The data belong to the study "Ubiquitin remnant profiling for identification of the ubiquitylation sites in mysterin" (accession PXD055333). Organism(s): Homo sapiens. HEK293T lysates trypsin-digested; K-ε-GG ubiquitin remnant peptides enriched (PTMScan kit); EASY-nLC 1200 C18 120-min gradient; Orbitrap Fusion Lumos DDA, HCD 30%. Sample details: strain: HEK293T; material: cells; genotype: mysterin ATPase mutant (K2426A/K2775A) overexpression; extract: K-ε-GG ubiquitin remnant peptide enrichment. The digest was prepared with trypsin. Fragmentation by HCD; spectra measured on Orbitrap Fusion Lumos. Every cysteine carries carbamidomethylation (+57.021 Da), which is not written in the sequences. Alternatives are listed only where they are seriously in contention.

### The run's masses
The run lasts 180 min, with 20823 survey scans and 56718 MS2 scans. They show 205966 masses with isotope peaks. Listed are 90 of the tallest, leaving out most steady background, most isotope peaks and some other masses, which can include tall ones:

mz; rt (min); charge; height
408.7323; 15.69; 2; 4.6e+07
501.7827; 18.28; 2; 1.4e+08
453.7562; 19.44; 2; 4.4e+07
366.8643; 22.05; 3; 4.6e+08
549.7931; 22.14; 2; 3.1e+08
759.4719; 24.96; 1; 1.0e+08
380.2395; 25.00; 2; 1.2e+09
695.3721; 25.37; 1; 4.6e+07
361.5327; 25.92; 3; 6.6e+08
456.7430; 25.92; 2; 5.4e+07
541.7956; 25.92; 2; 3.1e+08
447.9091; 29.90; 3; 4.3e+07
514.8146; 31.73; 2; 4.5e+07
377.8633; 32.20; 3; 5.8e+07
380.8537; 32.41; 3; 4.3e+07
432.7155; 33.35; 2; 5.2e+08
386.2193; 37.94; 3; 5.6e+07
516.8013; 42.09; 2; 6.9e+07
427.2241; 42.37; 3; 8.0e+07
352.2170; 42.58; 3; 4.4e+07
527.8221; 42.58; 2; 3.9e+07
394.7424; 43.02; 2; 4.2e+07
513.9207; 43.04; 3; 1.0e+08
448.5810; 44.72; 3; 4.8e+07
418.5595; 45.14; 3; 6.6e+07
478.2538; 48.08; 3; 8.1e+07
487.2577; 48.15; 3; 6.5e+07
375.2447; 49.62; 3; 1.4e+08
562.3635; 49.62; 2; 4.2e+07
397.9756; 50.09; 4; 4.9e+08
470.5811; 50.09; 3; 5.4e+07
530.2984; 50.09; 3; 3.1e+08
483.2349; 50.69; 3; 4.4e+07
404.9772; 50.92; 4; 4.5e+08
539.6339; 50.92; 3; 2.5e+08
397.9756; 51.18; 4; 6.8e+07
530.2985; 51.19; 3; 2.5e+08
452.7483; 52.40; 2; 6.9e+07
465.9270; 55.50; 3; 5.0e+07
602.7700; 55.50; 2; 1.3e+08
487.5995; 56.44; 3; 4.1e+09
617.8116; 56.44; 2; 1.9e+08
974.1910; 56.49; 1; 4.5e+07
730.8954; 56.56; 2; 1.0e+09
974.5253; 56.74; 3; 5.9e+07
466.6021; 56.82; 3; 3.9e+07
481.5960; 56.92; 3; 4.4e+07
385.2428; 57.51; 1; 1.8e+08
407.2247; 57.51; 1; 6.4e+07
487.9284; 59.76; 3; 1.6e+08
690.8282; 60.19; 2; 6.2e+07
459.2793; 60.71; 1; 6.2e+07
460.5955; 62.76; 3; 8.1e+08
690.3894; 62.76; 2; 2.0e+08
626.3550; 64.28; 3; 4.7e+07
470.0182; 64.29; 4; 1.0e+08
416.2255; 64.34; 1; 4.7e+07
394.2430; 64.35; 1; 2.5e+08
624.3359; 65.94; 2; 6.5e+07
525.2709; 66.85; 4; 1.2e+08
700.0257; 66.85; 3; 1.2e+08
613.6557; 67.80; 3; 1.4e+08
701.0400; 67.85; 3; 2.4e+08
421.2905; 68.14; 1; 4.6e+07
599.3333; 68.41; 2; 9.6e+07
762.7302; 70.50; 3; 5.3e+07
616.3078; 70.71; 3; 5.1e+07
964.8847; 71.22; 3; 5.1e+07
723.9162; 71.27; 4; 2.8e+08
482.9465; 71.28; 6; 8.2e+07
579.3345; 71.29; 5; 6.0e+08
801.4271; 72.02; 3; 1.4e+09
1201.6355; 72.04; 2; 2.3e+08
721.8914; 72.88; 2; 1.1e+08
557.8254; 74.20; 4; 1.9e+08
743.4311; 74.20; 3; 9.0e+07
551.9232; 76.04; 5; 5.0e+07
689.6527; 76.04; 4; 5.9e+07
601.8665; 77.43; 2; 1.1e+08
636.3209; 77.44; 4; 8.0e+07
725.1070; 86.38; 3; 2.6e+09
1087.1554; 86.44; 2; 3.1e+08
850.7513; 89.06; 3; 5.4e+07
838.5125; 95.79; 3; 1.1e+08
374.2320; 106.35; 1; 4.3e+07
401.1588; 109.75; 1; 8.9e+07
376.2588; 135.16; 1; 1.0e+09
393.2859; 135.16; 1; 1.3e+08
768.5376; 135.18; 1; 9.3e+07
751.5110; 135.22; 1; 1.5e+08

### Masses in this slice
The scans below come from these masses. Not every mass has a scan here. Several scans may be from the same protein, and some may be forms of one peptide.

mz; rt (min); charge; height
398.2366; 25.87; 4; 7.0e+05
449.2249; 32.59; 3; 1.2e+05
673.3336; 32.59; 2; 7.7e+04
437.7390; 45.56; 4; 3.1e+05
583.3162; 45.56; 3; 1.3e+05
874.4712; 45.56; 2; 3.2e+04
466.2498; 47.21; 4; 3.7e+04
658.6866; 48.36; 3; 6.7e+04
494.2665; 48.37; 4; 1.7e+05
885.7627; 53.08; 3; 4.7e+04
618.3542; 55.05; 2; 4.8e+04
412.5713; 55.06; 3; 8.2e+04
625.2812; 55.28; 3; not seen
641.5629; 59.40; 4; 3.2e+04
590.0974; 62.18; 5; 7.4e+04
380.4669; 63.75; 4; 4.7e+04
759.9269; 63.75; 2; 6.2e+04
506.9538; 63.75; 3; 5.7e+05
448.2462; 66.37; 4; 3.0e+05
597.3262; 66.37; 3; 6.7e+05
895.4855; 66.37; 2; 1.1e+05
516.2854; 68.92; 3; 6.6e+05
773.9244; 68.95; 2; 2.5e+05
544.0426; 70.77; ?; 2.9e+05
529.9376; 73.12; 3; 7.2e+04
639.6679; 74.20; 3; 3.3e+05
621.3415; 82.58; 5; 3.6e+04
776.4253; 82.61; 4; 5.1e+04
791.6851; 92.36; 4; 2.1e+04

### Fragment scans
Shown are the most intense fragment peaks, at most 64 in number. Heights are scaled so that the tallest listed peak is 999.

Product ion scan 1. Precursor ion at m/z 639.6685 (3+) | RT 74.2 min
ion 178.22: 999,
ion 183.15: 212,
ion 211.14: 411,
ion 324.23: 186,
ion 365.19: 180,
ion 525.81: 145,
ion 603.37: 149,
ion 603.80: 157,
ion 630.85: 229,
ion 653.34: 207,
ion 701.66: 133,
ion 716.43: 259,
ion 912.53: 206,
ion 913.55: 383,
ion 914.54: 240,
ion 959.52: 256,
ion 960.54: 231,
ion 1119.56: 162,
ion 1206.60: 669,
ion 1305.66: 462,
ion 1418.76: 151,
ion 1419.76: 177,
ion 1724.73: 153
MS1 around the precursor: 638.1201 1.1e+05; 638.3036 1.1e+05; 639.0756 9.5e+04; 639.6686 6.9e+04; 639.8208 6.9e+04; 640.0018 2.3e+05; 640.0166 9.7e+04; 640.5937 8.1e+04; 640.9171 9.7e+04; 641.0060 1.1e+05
Interpreted peaks: 716.43 = y5 | 959.52 = y7 | 1119.56 = y8 | 1206.60 = y9 | 603.80 = y9 2+ | 1305.66 = y10 | 653.34 = y10 2+ | 1418.76 = y11 | 324.23 = int(PII) | 1419.76 = y11 M+1
Best candidate: SSNPIIVSCGWDK[+114.0429]LVK (0.80); SSNPIIVSCGWDKLVK[+114.0429] (0.10)
The doubt is over which residue is modified.
Source protein: Small ribosomal subunit protein RACK1 (RACK1, P63244)

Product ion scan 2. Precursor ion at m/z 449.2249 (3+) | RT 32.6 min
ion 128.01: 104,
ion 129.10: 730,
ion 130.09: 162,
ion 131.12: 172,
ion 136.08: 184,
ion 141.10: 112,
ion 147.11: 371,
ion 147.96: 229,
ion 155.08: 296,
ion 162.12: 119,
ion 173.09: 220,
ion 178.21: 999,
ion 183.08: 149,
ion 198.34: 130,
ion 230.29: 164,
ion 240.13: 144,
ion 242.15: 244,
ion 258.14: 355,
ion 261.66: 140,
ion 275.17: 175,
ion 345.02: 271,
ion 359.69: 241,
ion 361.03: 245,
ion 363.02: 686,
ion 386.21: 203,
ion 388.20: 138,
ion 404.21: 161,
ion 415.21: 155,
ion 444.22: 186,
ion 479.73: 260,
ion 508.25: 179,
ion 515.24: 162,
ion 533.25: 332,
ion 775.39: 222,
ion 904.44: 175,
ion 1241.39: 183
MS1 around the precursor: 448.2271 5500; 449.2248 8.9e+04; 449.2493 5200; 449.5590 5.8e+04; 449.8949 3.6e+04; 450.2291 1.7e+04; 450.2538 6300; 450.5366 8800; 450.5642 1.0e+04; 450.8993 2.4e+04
Interpreted peaks: 147.11 = y1 | 275.17 = y2 | 404.21 = y3 | 533.25 = y4 | 775.39 = y5 | 388.20 = y5 2+ | 904.44 = y6 | 129.10 = y1-H2O | 130.09 = y1-NH3 | 258.14 = y2-NH3 | 386.21 = y3-H2O | 515.24 = y4-H2O | 444.22 = y6-NH3 2+ | 508.25 = y7-NH3 2+ | 183.08 = b2-H2O | 173.09 = a2
Best candidate: EALQEK[+114.0429]EEQK (0.99)
Source protein: Splicing factor 3B subunit 2 (SF3B2, Q13435)

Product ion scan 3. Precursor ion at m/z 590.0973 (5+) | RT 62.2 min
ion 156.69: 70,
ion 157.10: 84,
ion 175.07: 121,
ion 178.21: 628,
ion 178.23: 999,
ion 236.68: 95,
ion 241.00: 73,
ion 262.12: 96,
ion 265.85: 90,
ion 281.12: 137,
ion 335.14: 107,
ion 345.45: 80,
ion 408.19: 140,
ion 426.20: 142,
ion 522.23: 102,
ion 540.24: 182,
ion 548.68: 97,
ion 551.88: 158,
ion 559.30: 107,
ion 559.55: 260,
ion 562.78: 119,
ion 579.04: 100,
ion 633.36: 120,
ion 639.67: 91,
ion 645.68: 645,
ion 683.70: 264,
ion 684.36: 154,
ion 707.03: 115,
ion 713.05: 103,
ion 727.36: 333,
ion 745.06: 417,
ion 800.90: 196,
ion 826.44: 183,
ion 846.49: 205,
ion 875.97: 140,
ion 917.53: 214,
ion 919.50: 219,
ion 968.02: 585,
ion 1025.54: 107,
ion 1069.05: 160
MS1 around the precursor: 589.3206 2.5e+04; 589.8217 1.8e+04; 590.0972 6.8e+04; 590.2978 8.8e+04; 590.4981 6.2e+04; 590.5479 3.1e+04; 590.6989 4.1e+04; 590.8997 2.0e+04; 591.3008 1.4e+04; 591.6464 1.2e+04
Interpreted peaks: 633.36 = y9 2+ | 826.44 = y12 2+ | 875.97 = y13 2+ | 919.50 = y14 2+ | 968.02 = y15 2+ | 645.68 = y15 3+ | 683.70 = y16 3+ | 745.06 = y18 3+ | 175.07 = b2 | 426.20 = int(PSGPS) | 540.24 = int(PSGPSN)
Best candidate: SSPSGPSNPSNPSVEEKLEHLEK[+114.0429]QVR (0.60); SSPSGPSNPSNPSVEEK[+114.0429]LEHLEKQVR (0.30)
The doubt is over which residue is modified.
Source protein: BRI3-binding protein (BRI3BP, Q8WY22)

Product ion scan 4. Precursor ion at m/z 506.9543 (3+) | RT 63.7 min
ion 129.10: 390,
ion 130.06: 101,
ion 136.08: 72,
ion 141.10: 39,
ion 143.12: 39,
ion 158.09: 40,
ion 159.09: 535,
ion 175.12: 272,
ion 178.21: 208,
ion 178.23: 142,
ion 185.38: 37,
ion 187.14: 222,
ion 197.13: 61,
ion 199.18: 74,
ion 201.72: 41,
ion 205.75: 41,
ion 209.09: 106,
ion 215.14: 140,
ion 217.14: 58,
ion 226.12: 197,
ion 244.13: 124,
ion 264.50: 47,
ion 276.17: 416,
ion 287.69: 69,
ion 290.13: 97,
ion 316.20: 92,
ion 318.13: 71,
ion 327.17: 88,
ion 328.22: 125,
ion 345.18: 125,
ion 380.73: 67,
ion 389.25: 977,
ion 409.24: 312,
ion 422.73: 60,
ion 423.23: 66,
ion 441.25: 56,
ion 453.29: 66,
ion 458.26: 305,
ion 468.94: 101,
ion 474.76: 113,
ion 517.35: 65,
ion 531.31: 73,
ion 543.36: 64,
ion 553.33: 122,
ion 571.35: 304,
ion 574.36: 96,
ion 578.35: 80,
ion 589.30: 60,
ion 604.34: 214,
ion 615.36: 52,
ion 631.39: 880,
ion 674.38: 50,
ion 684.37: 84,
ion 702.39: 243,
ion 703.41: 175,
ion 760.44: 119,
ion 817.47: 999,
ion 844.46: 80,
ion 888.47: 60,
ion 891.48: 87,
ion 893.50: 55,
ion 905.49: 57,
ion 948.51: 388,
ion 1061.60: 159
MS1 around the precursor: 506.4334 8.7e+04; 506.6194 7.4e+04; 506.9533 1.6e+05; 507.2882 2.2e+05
Interpreted peaks: 175.12 = y1 | 276.17 = y2 | 389.25 = y3 | 631.39 = y4 | 316.20 = y4 2+ | 817.47 = y5 | 409.24 = y5 2+ | 948.51 = y6 | 474.76 = y6 2+ | 1061.60 = y7 | 244.13 = b2 | 345.18 = b3 | 458.26 = b4 | 571.35 = b5 | 702.39 = b6 | 888.47 = b7 | 158.09 = y1-NH3 | 226.12 = b2-H2O | 327.17 = b3-H2O | 553.33 = b5-H2O | 684.37 = b6-H2O | 187.14 = int(TI-CO) | 197.13 = int(TI-H2O) | 215.14 = int(TI) | 290.13 = int(MW-CO) | 318.13 = int(MW) | 328.22 = int(TII) | 159.09 = imm W
Best candidate: DKTIIMWK[+114.0429]LTR (0.99)
Source protein: Small ribosomal subunit protein RACK1 (RACK1, P63244)

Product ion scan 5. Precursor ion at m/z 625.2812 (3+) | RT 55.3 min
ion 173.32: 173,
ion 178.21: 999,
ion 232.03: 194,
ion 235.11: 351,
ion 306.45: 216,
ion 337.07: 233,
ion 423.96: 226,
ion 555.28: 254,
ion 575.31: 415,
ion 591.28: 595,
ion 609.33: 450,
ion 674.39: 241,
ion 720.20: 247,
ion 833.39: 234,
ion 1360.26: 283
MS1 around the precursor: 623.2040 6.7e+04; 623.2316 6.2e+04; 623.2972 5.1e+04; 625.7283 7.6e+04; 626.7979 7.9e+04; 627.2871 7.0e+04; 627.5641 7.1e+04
Interpreted peaks: 575.31 = y4 | 674.39 = y5 | 235.11 = b2
Best candidate: YAVGEECDFEVGK[+114.0429]EK (0.60)
Source protein: Tyrosine-protein kinase BAZ1B (BAZ1B, Q9UIG0), if the peptide is right

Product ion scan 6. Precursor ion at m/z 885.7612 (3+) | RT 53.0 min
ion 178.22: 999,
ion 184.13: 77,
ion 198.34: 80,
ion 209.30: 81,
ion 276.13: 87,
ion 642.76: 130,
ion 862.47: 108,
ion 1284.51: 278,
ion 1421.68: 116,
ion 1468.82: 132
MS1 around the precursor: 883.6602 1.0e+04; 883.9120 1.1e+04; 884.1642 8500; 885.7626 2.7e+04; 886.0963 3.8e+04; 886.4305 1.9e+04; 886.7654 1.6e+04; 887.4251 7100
Interpreted peaks: 1284.51 = y11 | 642.76 = y11 2+ | 1468.82 = b13 | 862.47 = b16-NH3 2+
Best candidate: ALKPSVK[+114.0429]VYAAEPSNADDCYQSK (0.30); ALK[+114.0429]PSVKVYAAEPSNADDCYQSK (0.30)
The doubt is over which residue is modified.
Source protein: Serine racemase (SRR, Q9GZT4), if the peptide is right

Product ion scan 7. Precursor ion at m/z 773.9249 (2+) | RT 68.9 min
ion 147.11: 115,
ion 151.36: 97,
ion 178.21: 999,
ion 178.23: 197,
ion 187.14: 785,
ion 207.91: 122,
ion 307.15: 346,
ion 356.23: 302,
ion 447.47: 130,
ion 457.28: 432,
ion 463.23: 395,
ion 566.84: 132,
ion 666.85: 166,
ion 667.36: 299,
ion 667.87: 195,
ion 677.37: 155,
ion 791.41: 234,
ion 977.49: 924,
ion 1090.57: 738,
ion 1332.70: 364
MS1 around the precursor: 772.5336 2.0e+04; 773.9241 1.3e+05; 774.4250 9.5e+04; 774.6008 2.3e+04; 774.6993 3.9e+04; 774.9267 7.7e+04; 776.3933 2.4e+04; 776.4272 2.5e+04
Interpreted peaks: 147.11 = y1 | 307.15 = y2 | 463.23 = y4 | 677.37 = y6 | 791.41 = y7 | 977.49 = y8 | 1090.57 = y9 | 1332.70 = y10 | 666.85 = y10 2+ | 457.28 = b3 | 187.14 = a2 | 356.23 = int(IK[+114.0429])
Best candidate: TIK[+114.0429]LWNTLGVCK (0.99)
Source protein: Small ribosomal subunit protein RACK1 (RACK1, P63244)

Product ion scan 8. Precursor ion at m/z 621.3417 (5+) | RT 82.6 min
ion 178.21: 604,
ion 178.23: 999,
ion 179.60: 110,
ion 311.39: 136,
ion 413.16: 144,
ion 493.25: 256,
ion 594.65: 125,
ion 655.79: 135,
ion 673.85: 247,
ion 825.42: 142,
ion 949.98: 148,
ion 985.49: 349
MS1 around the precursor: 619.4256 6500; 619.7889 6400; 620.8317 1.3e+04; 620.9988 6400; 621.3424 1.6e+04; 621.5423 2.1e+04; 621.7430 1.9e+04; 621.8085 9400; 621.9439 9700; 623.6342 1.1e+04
Interpreted peaks: 985.49 = y8 | 493.25 = y8 2+ | 673.85 = y11 2+ | 413.16 = int(PGEE)
Best candidate: K[+114.0429]PFPLVKPLPGEEPLFTIPHTQEAFR (0.40); KPFPLVK[+114.0429]PLPGEEPLFTIPHTQEAFR (0.20)
The doubt is over which residue is modified.
Source protein: Tyrosine-protein kinase BAZ1B (BAZ1B, Q9UIG0), if the peptide is right

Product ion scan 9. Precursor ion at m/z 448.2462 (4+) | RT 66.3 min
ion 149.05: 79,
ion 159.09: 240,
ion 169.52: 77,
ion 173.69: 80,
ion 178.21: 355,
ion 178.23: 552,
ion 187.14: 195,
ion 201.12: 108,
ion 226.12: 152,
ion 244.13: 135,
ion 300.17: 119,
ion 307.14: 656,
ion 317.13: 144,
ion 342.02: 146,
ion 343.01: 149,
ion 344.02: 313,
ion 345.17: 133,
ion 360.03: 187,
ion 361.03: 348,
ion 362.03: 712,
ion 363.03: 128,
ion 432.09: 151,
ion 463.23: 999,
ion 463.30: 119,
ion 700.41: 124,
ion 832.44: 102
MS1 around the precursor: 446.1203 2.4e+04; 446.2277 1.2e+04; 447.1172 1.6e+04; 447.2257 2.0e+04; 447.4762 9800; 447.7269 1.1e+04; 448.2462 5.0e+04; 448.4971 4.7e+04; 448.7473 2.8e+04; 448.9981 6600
Relative to scan 7, this peptide measures about 243.12 Da heavier. Shared peaks include that scan's y2 and y4. Moved by the same mass: scan 7's b3 to 700.41 (b5 here).
Interpreted peaks: 307.14 = y2 | 463.23 = y4 | 244.13 = b2 | 345.17 = b3 | 700.41 = b5 | 226.12 = b2-H2O | 317.13 = int(GVC) | 159.09 = imm W
Best candidate: DKTIK[+114.0429]LWNTLGVCK (0.85)
Source protein: Small ribosomal subunit protein RACK1 (RACK1, P63244)

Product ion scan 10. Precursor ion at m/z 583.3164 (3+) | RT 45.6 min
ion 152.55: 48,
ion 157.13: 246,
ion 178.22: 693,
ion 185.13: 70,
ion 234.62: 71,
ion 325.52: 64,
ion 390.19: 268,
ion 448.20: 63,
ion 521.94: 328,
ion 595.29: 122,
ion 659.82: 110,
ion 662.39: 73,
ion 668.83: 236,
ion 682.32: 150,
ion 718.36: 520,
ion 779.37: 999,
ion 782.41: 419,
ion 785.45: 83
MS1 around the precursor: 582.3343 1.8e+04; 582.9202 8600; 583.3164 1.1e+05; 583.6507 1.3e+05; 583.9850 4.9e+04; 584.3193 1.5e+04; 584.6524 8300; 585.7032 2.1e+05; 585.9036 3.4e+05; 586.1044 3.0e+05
Interpreted peaks: 682.32 = y6 | 779.37 = y7 | 390.19 = y7 2+ | 668.83 = y12 2+ | 718.36 = y13 2+ | 782.41 = y14 2+ | 521.94 = y14 3+ | 185.13 = b2 | 659.82 = y12-H2O 2+ | 157.13 = a2
Best candidate: AIKVEQATKPSFESGR (0.90)
Source protein: RNA-binding motif protein, X chromosome (RBMX, P38159)

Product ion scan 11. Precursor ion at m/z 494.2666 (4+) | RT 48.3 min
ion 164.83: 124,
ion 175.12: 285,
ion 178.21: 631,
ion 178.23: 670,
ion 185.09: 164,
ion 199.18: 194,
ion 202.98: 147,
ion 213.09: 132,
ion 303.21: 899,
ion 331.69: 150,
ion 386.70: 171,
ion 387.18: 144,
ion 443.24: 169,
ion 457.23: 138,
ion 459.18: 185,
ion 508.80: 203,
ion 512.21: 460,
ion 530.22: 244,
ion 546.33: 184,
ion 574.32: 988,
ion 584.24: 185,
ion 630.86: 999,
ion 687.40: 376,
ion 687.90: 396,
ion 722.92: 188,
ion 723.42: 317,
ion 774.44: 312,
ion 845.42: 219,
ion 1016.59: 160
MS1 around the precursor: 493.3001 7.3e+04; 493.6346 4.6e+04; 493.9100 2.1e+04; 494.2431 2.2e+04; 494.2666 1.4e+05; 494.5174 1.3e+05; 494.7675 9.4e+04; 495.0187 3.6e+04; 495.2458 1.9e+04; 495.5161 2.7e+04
Interpreted peaks: 175.12 = y1 | 303.21 = y2 | 546.33 = y4 | 774.44 = y6 | 1016.59 = y7 | 508.80 = y7 2+ | 574.32 = y8 2+ | 630.86 = y9 2+ | 687.40 = y10 2+ | 722.92 = y11 2+ | 459.18 = b4 | 530.22 = b5 | 213.09 = b2-H2O | 512.21 = b5-H2O | 687.90 = y10 2+ M+1 | 723.42 = y11 2+ M+1
Best candidate: ETNNAAIIMK[+114.0429]IDKDKR (0.98)
Source protein: Glia maturation factor beta (GMFB, P60983)

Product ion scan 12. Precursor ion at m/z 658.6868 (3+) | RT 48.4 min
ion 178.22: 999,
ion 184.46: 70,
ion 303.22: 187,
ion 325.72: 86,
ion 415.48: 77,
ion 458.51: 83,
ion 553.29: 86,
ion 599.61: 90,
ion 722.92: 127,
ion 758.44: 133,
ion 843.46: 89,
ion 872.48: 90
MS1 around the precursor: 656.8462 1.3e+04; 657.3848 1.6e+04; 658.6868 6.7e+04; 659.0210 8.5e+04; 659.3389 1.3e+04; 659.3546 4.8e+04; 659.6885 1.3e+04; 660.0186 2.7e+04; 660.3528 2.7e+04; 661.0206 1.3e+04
Interpreted peaks: 303.22 = y2 | 722.92 = y11 2+ | 758.44 = y12 2+ | 872.48 = y14 2+
Best candidate: ETNNAAIIMKIDK[+114.0429]DKR (0.50); ETNNAAIIMK[+114.0429]IDKDKR (0.35)
The doubt is over which residue is modified.
Source protein: Glia maturation factor beta (GMFB, P60983)

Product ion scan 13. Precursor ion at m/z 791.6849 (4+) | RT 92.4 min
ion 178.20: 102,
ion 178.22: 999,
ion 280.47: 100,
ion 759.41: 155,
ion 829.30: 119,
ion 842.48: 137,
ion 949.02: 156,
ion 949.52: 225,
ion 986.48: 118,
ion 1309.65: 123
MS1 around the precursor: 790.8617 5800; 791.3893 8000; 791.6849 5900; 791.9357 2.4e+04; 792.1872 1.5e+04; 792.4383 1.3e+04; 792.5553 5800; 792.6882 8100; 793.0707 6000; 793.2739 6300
Interpreted peaks: 759.41 = y7 | 949.02 = y18 2+ | 842.48 = b6 | 949.52 = y18 2+ M+1
Best candidate: MK[+114.0429]LLIEPTAGVGVAAVLSQHFQTVSPEVK (0.60)
Source protein: Serine racemase (SRR, Q9GZT4), if the peptide is right

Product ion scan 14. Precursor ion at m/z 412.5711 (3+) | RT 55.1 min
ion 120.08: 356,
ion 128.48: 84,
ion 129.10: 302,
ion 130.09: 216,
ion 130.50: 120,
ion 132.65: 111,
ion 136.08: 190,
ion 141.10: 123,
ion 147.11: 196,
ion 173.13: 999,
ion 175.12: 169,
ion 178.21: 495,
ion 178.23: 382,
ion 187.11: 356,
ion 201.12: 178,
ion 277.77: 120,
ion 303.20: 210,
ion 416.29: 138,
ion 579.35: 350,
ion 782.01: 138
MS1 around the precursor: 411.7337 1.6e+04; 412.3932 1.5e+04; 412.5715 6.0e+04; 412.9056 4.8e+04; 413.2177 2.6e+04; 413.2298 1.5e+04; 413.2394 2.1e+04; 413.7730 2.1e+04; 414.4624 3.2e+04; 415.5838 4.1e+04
Interpreted peaks: 147.11 = y1 | 303.20 = y3 | 416.29 = y4 | 579.35 = y5 | 201.12 = b2 | 129.10 = y1-H2O | 130.09 = y1-NH3 | 173.13 = a2 | 136.08 = imm Y
Best candidate: SIDVK[+114.0429]YIGVK (0.99)
Source protein: Transmembrane protein 106B (TMEM106B, Q9NUM4)

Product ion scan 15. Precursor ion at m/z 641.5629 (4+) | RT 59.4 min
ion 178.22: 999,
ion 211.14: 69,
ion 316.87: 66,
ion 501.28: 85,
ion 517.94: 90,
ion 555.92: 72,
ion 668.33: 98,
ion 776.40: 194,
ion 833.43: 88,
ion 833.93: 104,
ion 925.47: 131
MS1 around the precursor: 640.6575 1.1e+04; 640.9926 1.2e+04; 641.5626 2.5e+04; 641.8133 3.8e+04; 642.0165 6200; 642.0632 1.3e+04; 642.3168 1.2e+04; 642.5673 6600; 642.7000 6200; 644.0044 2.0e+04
Interpreted peaks: 776.40 = y12 2+ | 517.94 = y12 3+ | 833.43 = y13 2+ | 925.47 = y15 2+ | 833.93 = y13 2+ M+1
Best candidate: SSPSGPSNPSNPSVEEK[+114.0429]LEHLEK (0.50); SSPSGPSNPSNPSVEEKLEHLEK[+114.0429] (0.05)
The doubt is over which residue is modified.
Source protein: BRI3-binding protein (BRI3BP, Q8WY22), if the peptide is right

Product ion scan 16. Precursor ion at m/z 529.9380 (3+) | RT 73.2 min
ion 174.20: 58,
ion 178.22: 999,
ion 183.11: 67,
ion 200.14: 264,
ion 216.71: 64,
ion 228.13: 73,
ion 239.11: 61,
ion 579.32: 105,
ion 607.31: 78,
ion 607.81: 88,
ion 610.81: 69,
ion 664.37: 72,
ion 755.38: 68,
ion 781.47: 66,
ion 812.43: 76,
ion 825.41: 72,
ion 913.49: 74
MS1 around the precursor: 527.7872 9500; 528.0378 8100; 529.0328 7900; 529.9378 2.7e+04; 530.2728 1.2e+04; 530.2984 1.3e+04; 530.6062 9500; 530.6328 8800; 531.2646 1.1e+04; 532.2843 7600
Interpreted peaks: 664.37 = y5 | 607.31 = y8 2+ | 228.13 = b2 | 200.14 = a2
Best candidate: NLFFK[+114.0429]CELFQK (0.80); NLFFKCELFQK[+114.0429] (0.10)
The doubt is over which residue is modified.
Source protein: Serine racemase (SRR, Q9GZT4)

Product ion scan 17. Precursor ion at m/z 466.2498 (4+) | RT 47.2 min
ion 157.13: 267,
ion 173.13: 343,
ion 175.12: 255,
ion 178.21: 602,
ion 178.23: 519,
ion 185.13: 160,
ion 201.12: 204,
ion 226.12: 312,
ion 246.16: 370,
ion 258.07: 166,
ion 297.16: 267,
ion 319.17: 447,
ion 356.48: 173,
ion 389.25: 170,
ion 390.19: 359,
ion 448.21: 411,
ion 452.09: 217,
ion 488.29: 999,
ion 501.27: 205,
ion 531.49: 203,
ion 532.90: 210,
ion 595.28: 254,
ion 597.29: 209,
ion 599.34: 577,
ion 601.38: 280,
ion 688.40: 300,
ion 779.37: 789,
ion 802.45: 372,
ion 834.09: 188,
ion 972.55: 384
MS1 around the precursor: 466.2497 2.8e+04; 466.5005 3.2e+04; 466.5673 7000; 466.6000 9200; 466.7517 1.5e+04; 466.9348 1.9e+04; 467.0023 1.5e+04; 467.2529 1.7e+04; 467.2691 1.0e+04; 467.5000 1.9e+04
Interpreted peaks: 175.12 = y1 | 319.17 = y3 | 448.21 = y4 | 595.28 = y5 | 779.37 = y7 | 390.19 = y7 2+ | 597.29 = y10 2+ | 185.13 = b2 | 157.13 = a2
Best candidate: AIKVEQATK[+114.0429]PSFESGR (0.50); AIK[+114.0429]VEQATKPSFESGR (0.40)
The doubt is over which residue is modified.
Source protein: RNA-binding motif protein, X chromosome (RBMX, P38159)

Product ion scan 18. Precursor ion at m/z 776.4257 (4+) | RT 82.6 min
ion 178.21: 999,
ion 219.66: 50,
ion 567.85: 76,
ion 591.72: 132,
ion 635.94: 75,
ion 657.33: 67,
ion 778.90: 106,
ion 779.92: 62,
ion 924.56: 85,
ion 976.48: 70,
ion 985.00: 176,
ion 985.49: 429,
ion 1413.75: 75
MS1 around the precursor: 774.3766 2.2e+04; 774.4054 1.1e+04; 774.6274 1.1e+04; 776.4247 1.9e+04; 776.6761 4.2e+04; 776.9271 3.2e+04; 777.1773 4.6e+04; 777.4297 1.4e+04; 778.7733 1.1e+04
Interpreted peaks: 985.49 = y8 | 778.90 = y13 2+ | 985.00 = y17 2+ | 924.56 = b7 | 567.85 = b9 2+ | 976.48 = y17-NH3 2+
Best candidate: K[+114.0429]PFPLVKPLPGEEPLFTIPHTQEAFR (0.30); KPFPLVK[+114.0429]PLPGEEPLFTIPHTQEAFR (0.30)
The doubt is over which residue is modified.
Source protein: Tyrosine-protein kinase BAZ1B (BAZ1B, Q9UIG0), if the peptide is right

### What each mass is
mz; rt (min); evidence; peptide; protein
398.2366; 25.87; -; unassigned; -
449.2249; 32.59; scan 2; EALQEK[+114.0429]EEQK; SF3B2
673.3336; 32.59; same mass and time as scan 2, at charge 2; EALQEK[+114.0429]EEQK; SF3B2
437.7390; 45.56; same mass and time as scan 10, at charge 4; AIKVEQATKPSFESGR; RBMX
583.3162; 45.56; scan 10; AIKVEQATKPSFESGR; RBMX
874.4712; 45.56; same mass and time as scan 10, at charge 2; AIKVEQATKPSFESGR; RBMX
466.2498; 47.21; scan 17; AIKVEQATK[+114.0429]PSFESGR (site uncertain); RBMX
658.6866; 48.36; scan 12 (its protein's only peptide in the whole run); ETNNAAIIMKIDK[+114.0429]DKR (site uncertain); GMFB (rests on one peptide)
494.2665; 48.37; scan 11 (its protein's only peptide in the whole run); ETNNAAIIMK[+114.0429]IDKDKR; GMFB (rests on one peptide)
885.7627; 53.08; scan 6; ALKPSVK[+114.0429]VYAAEPSNADDCYQSK (only a guess); SRR, if the peptide is right
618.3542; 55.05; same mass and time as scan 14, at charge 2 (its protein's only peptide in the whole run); SIDVK[+114.0429]YIGVK; TMEM106B (rests on one peptide)
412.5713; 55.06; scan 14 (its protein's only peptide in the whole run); SIDVK[+114.0429]YIGVK; TMEM106B (rests on one peptide)
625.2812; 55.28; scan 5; YAVGEECDFEVGK[+114.0429]EK (uncertain); BAZ1B, if the peptide is right
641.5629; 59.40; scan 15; SSPSGPSNPSNPSVEEK[+114.0429]LEHLEK (uncertain); BRI3BP, if the peptide is right
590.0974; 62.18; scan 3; SSPSGPSNPSNPSVEEKLEHLEK[+114.0429]QVR (site uncertain); BRI3BP
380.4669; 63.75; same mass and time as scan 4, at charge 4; DKTIIMWK[+114.0429]LTR; RACK1
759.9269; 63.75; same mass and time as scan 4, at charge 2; DKTIIMWK[+114.0429]LTR; RACK1
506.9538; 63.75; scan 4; DKTIIMWK[+114.0429]LTR; RACK1
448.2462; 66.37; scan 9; DKTIK[+114.0429]LWNTLGVCK; RACK1
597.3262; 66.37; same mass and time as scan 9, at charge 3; DKTIK[+114.0429]LWNTLGVCK; RACK1
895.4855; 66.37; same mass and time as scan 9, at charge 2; DKTIK[+114.0429]LWNTLGVCK; RACK1
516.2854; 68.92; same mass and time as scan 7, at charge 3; TIK[+114.0429]LWNTLGVCK; RACK1
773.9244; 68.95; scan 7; TIK[+114.0429]LWNTLGVCK; RACK1
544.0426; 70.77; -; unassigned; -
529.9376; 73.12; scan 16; NLFFK[+114.0429]CELFQK (site uncertain); SRR
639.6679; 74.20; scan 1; SSNPIIVSCGWDK[+114.0429]LVK (site uncertain); RACK1
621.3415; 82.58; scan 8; K[+114.0429]PFPLVKPLPGEEPLFTIPHTQEAFR (only a guess); BAZ1B, if the peptide is right
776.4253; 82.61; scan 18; K[+114.0429]PFPLVKPLPGEEPLFTIPHTQEAFR (only a guess); BAZ1B, if the peptide is right
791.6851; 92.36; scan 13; MK[+114.0429]LLIEPTAGVGVAAVLSQHFQTVSPEVK (uncertain); SRR, if the peptide is right

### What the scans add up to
- Scans 1, 4, 7 and 9: 4 peptides of Small ribosomal subunit protein RACK1 (RACK1, P63244). These scans cover residues 37-47, 126-139 and 160-175 of its 317 residues.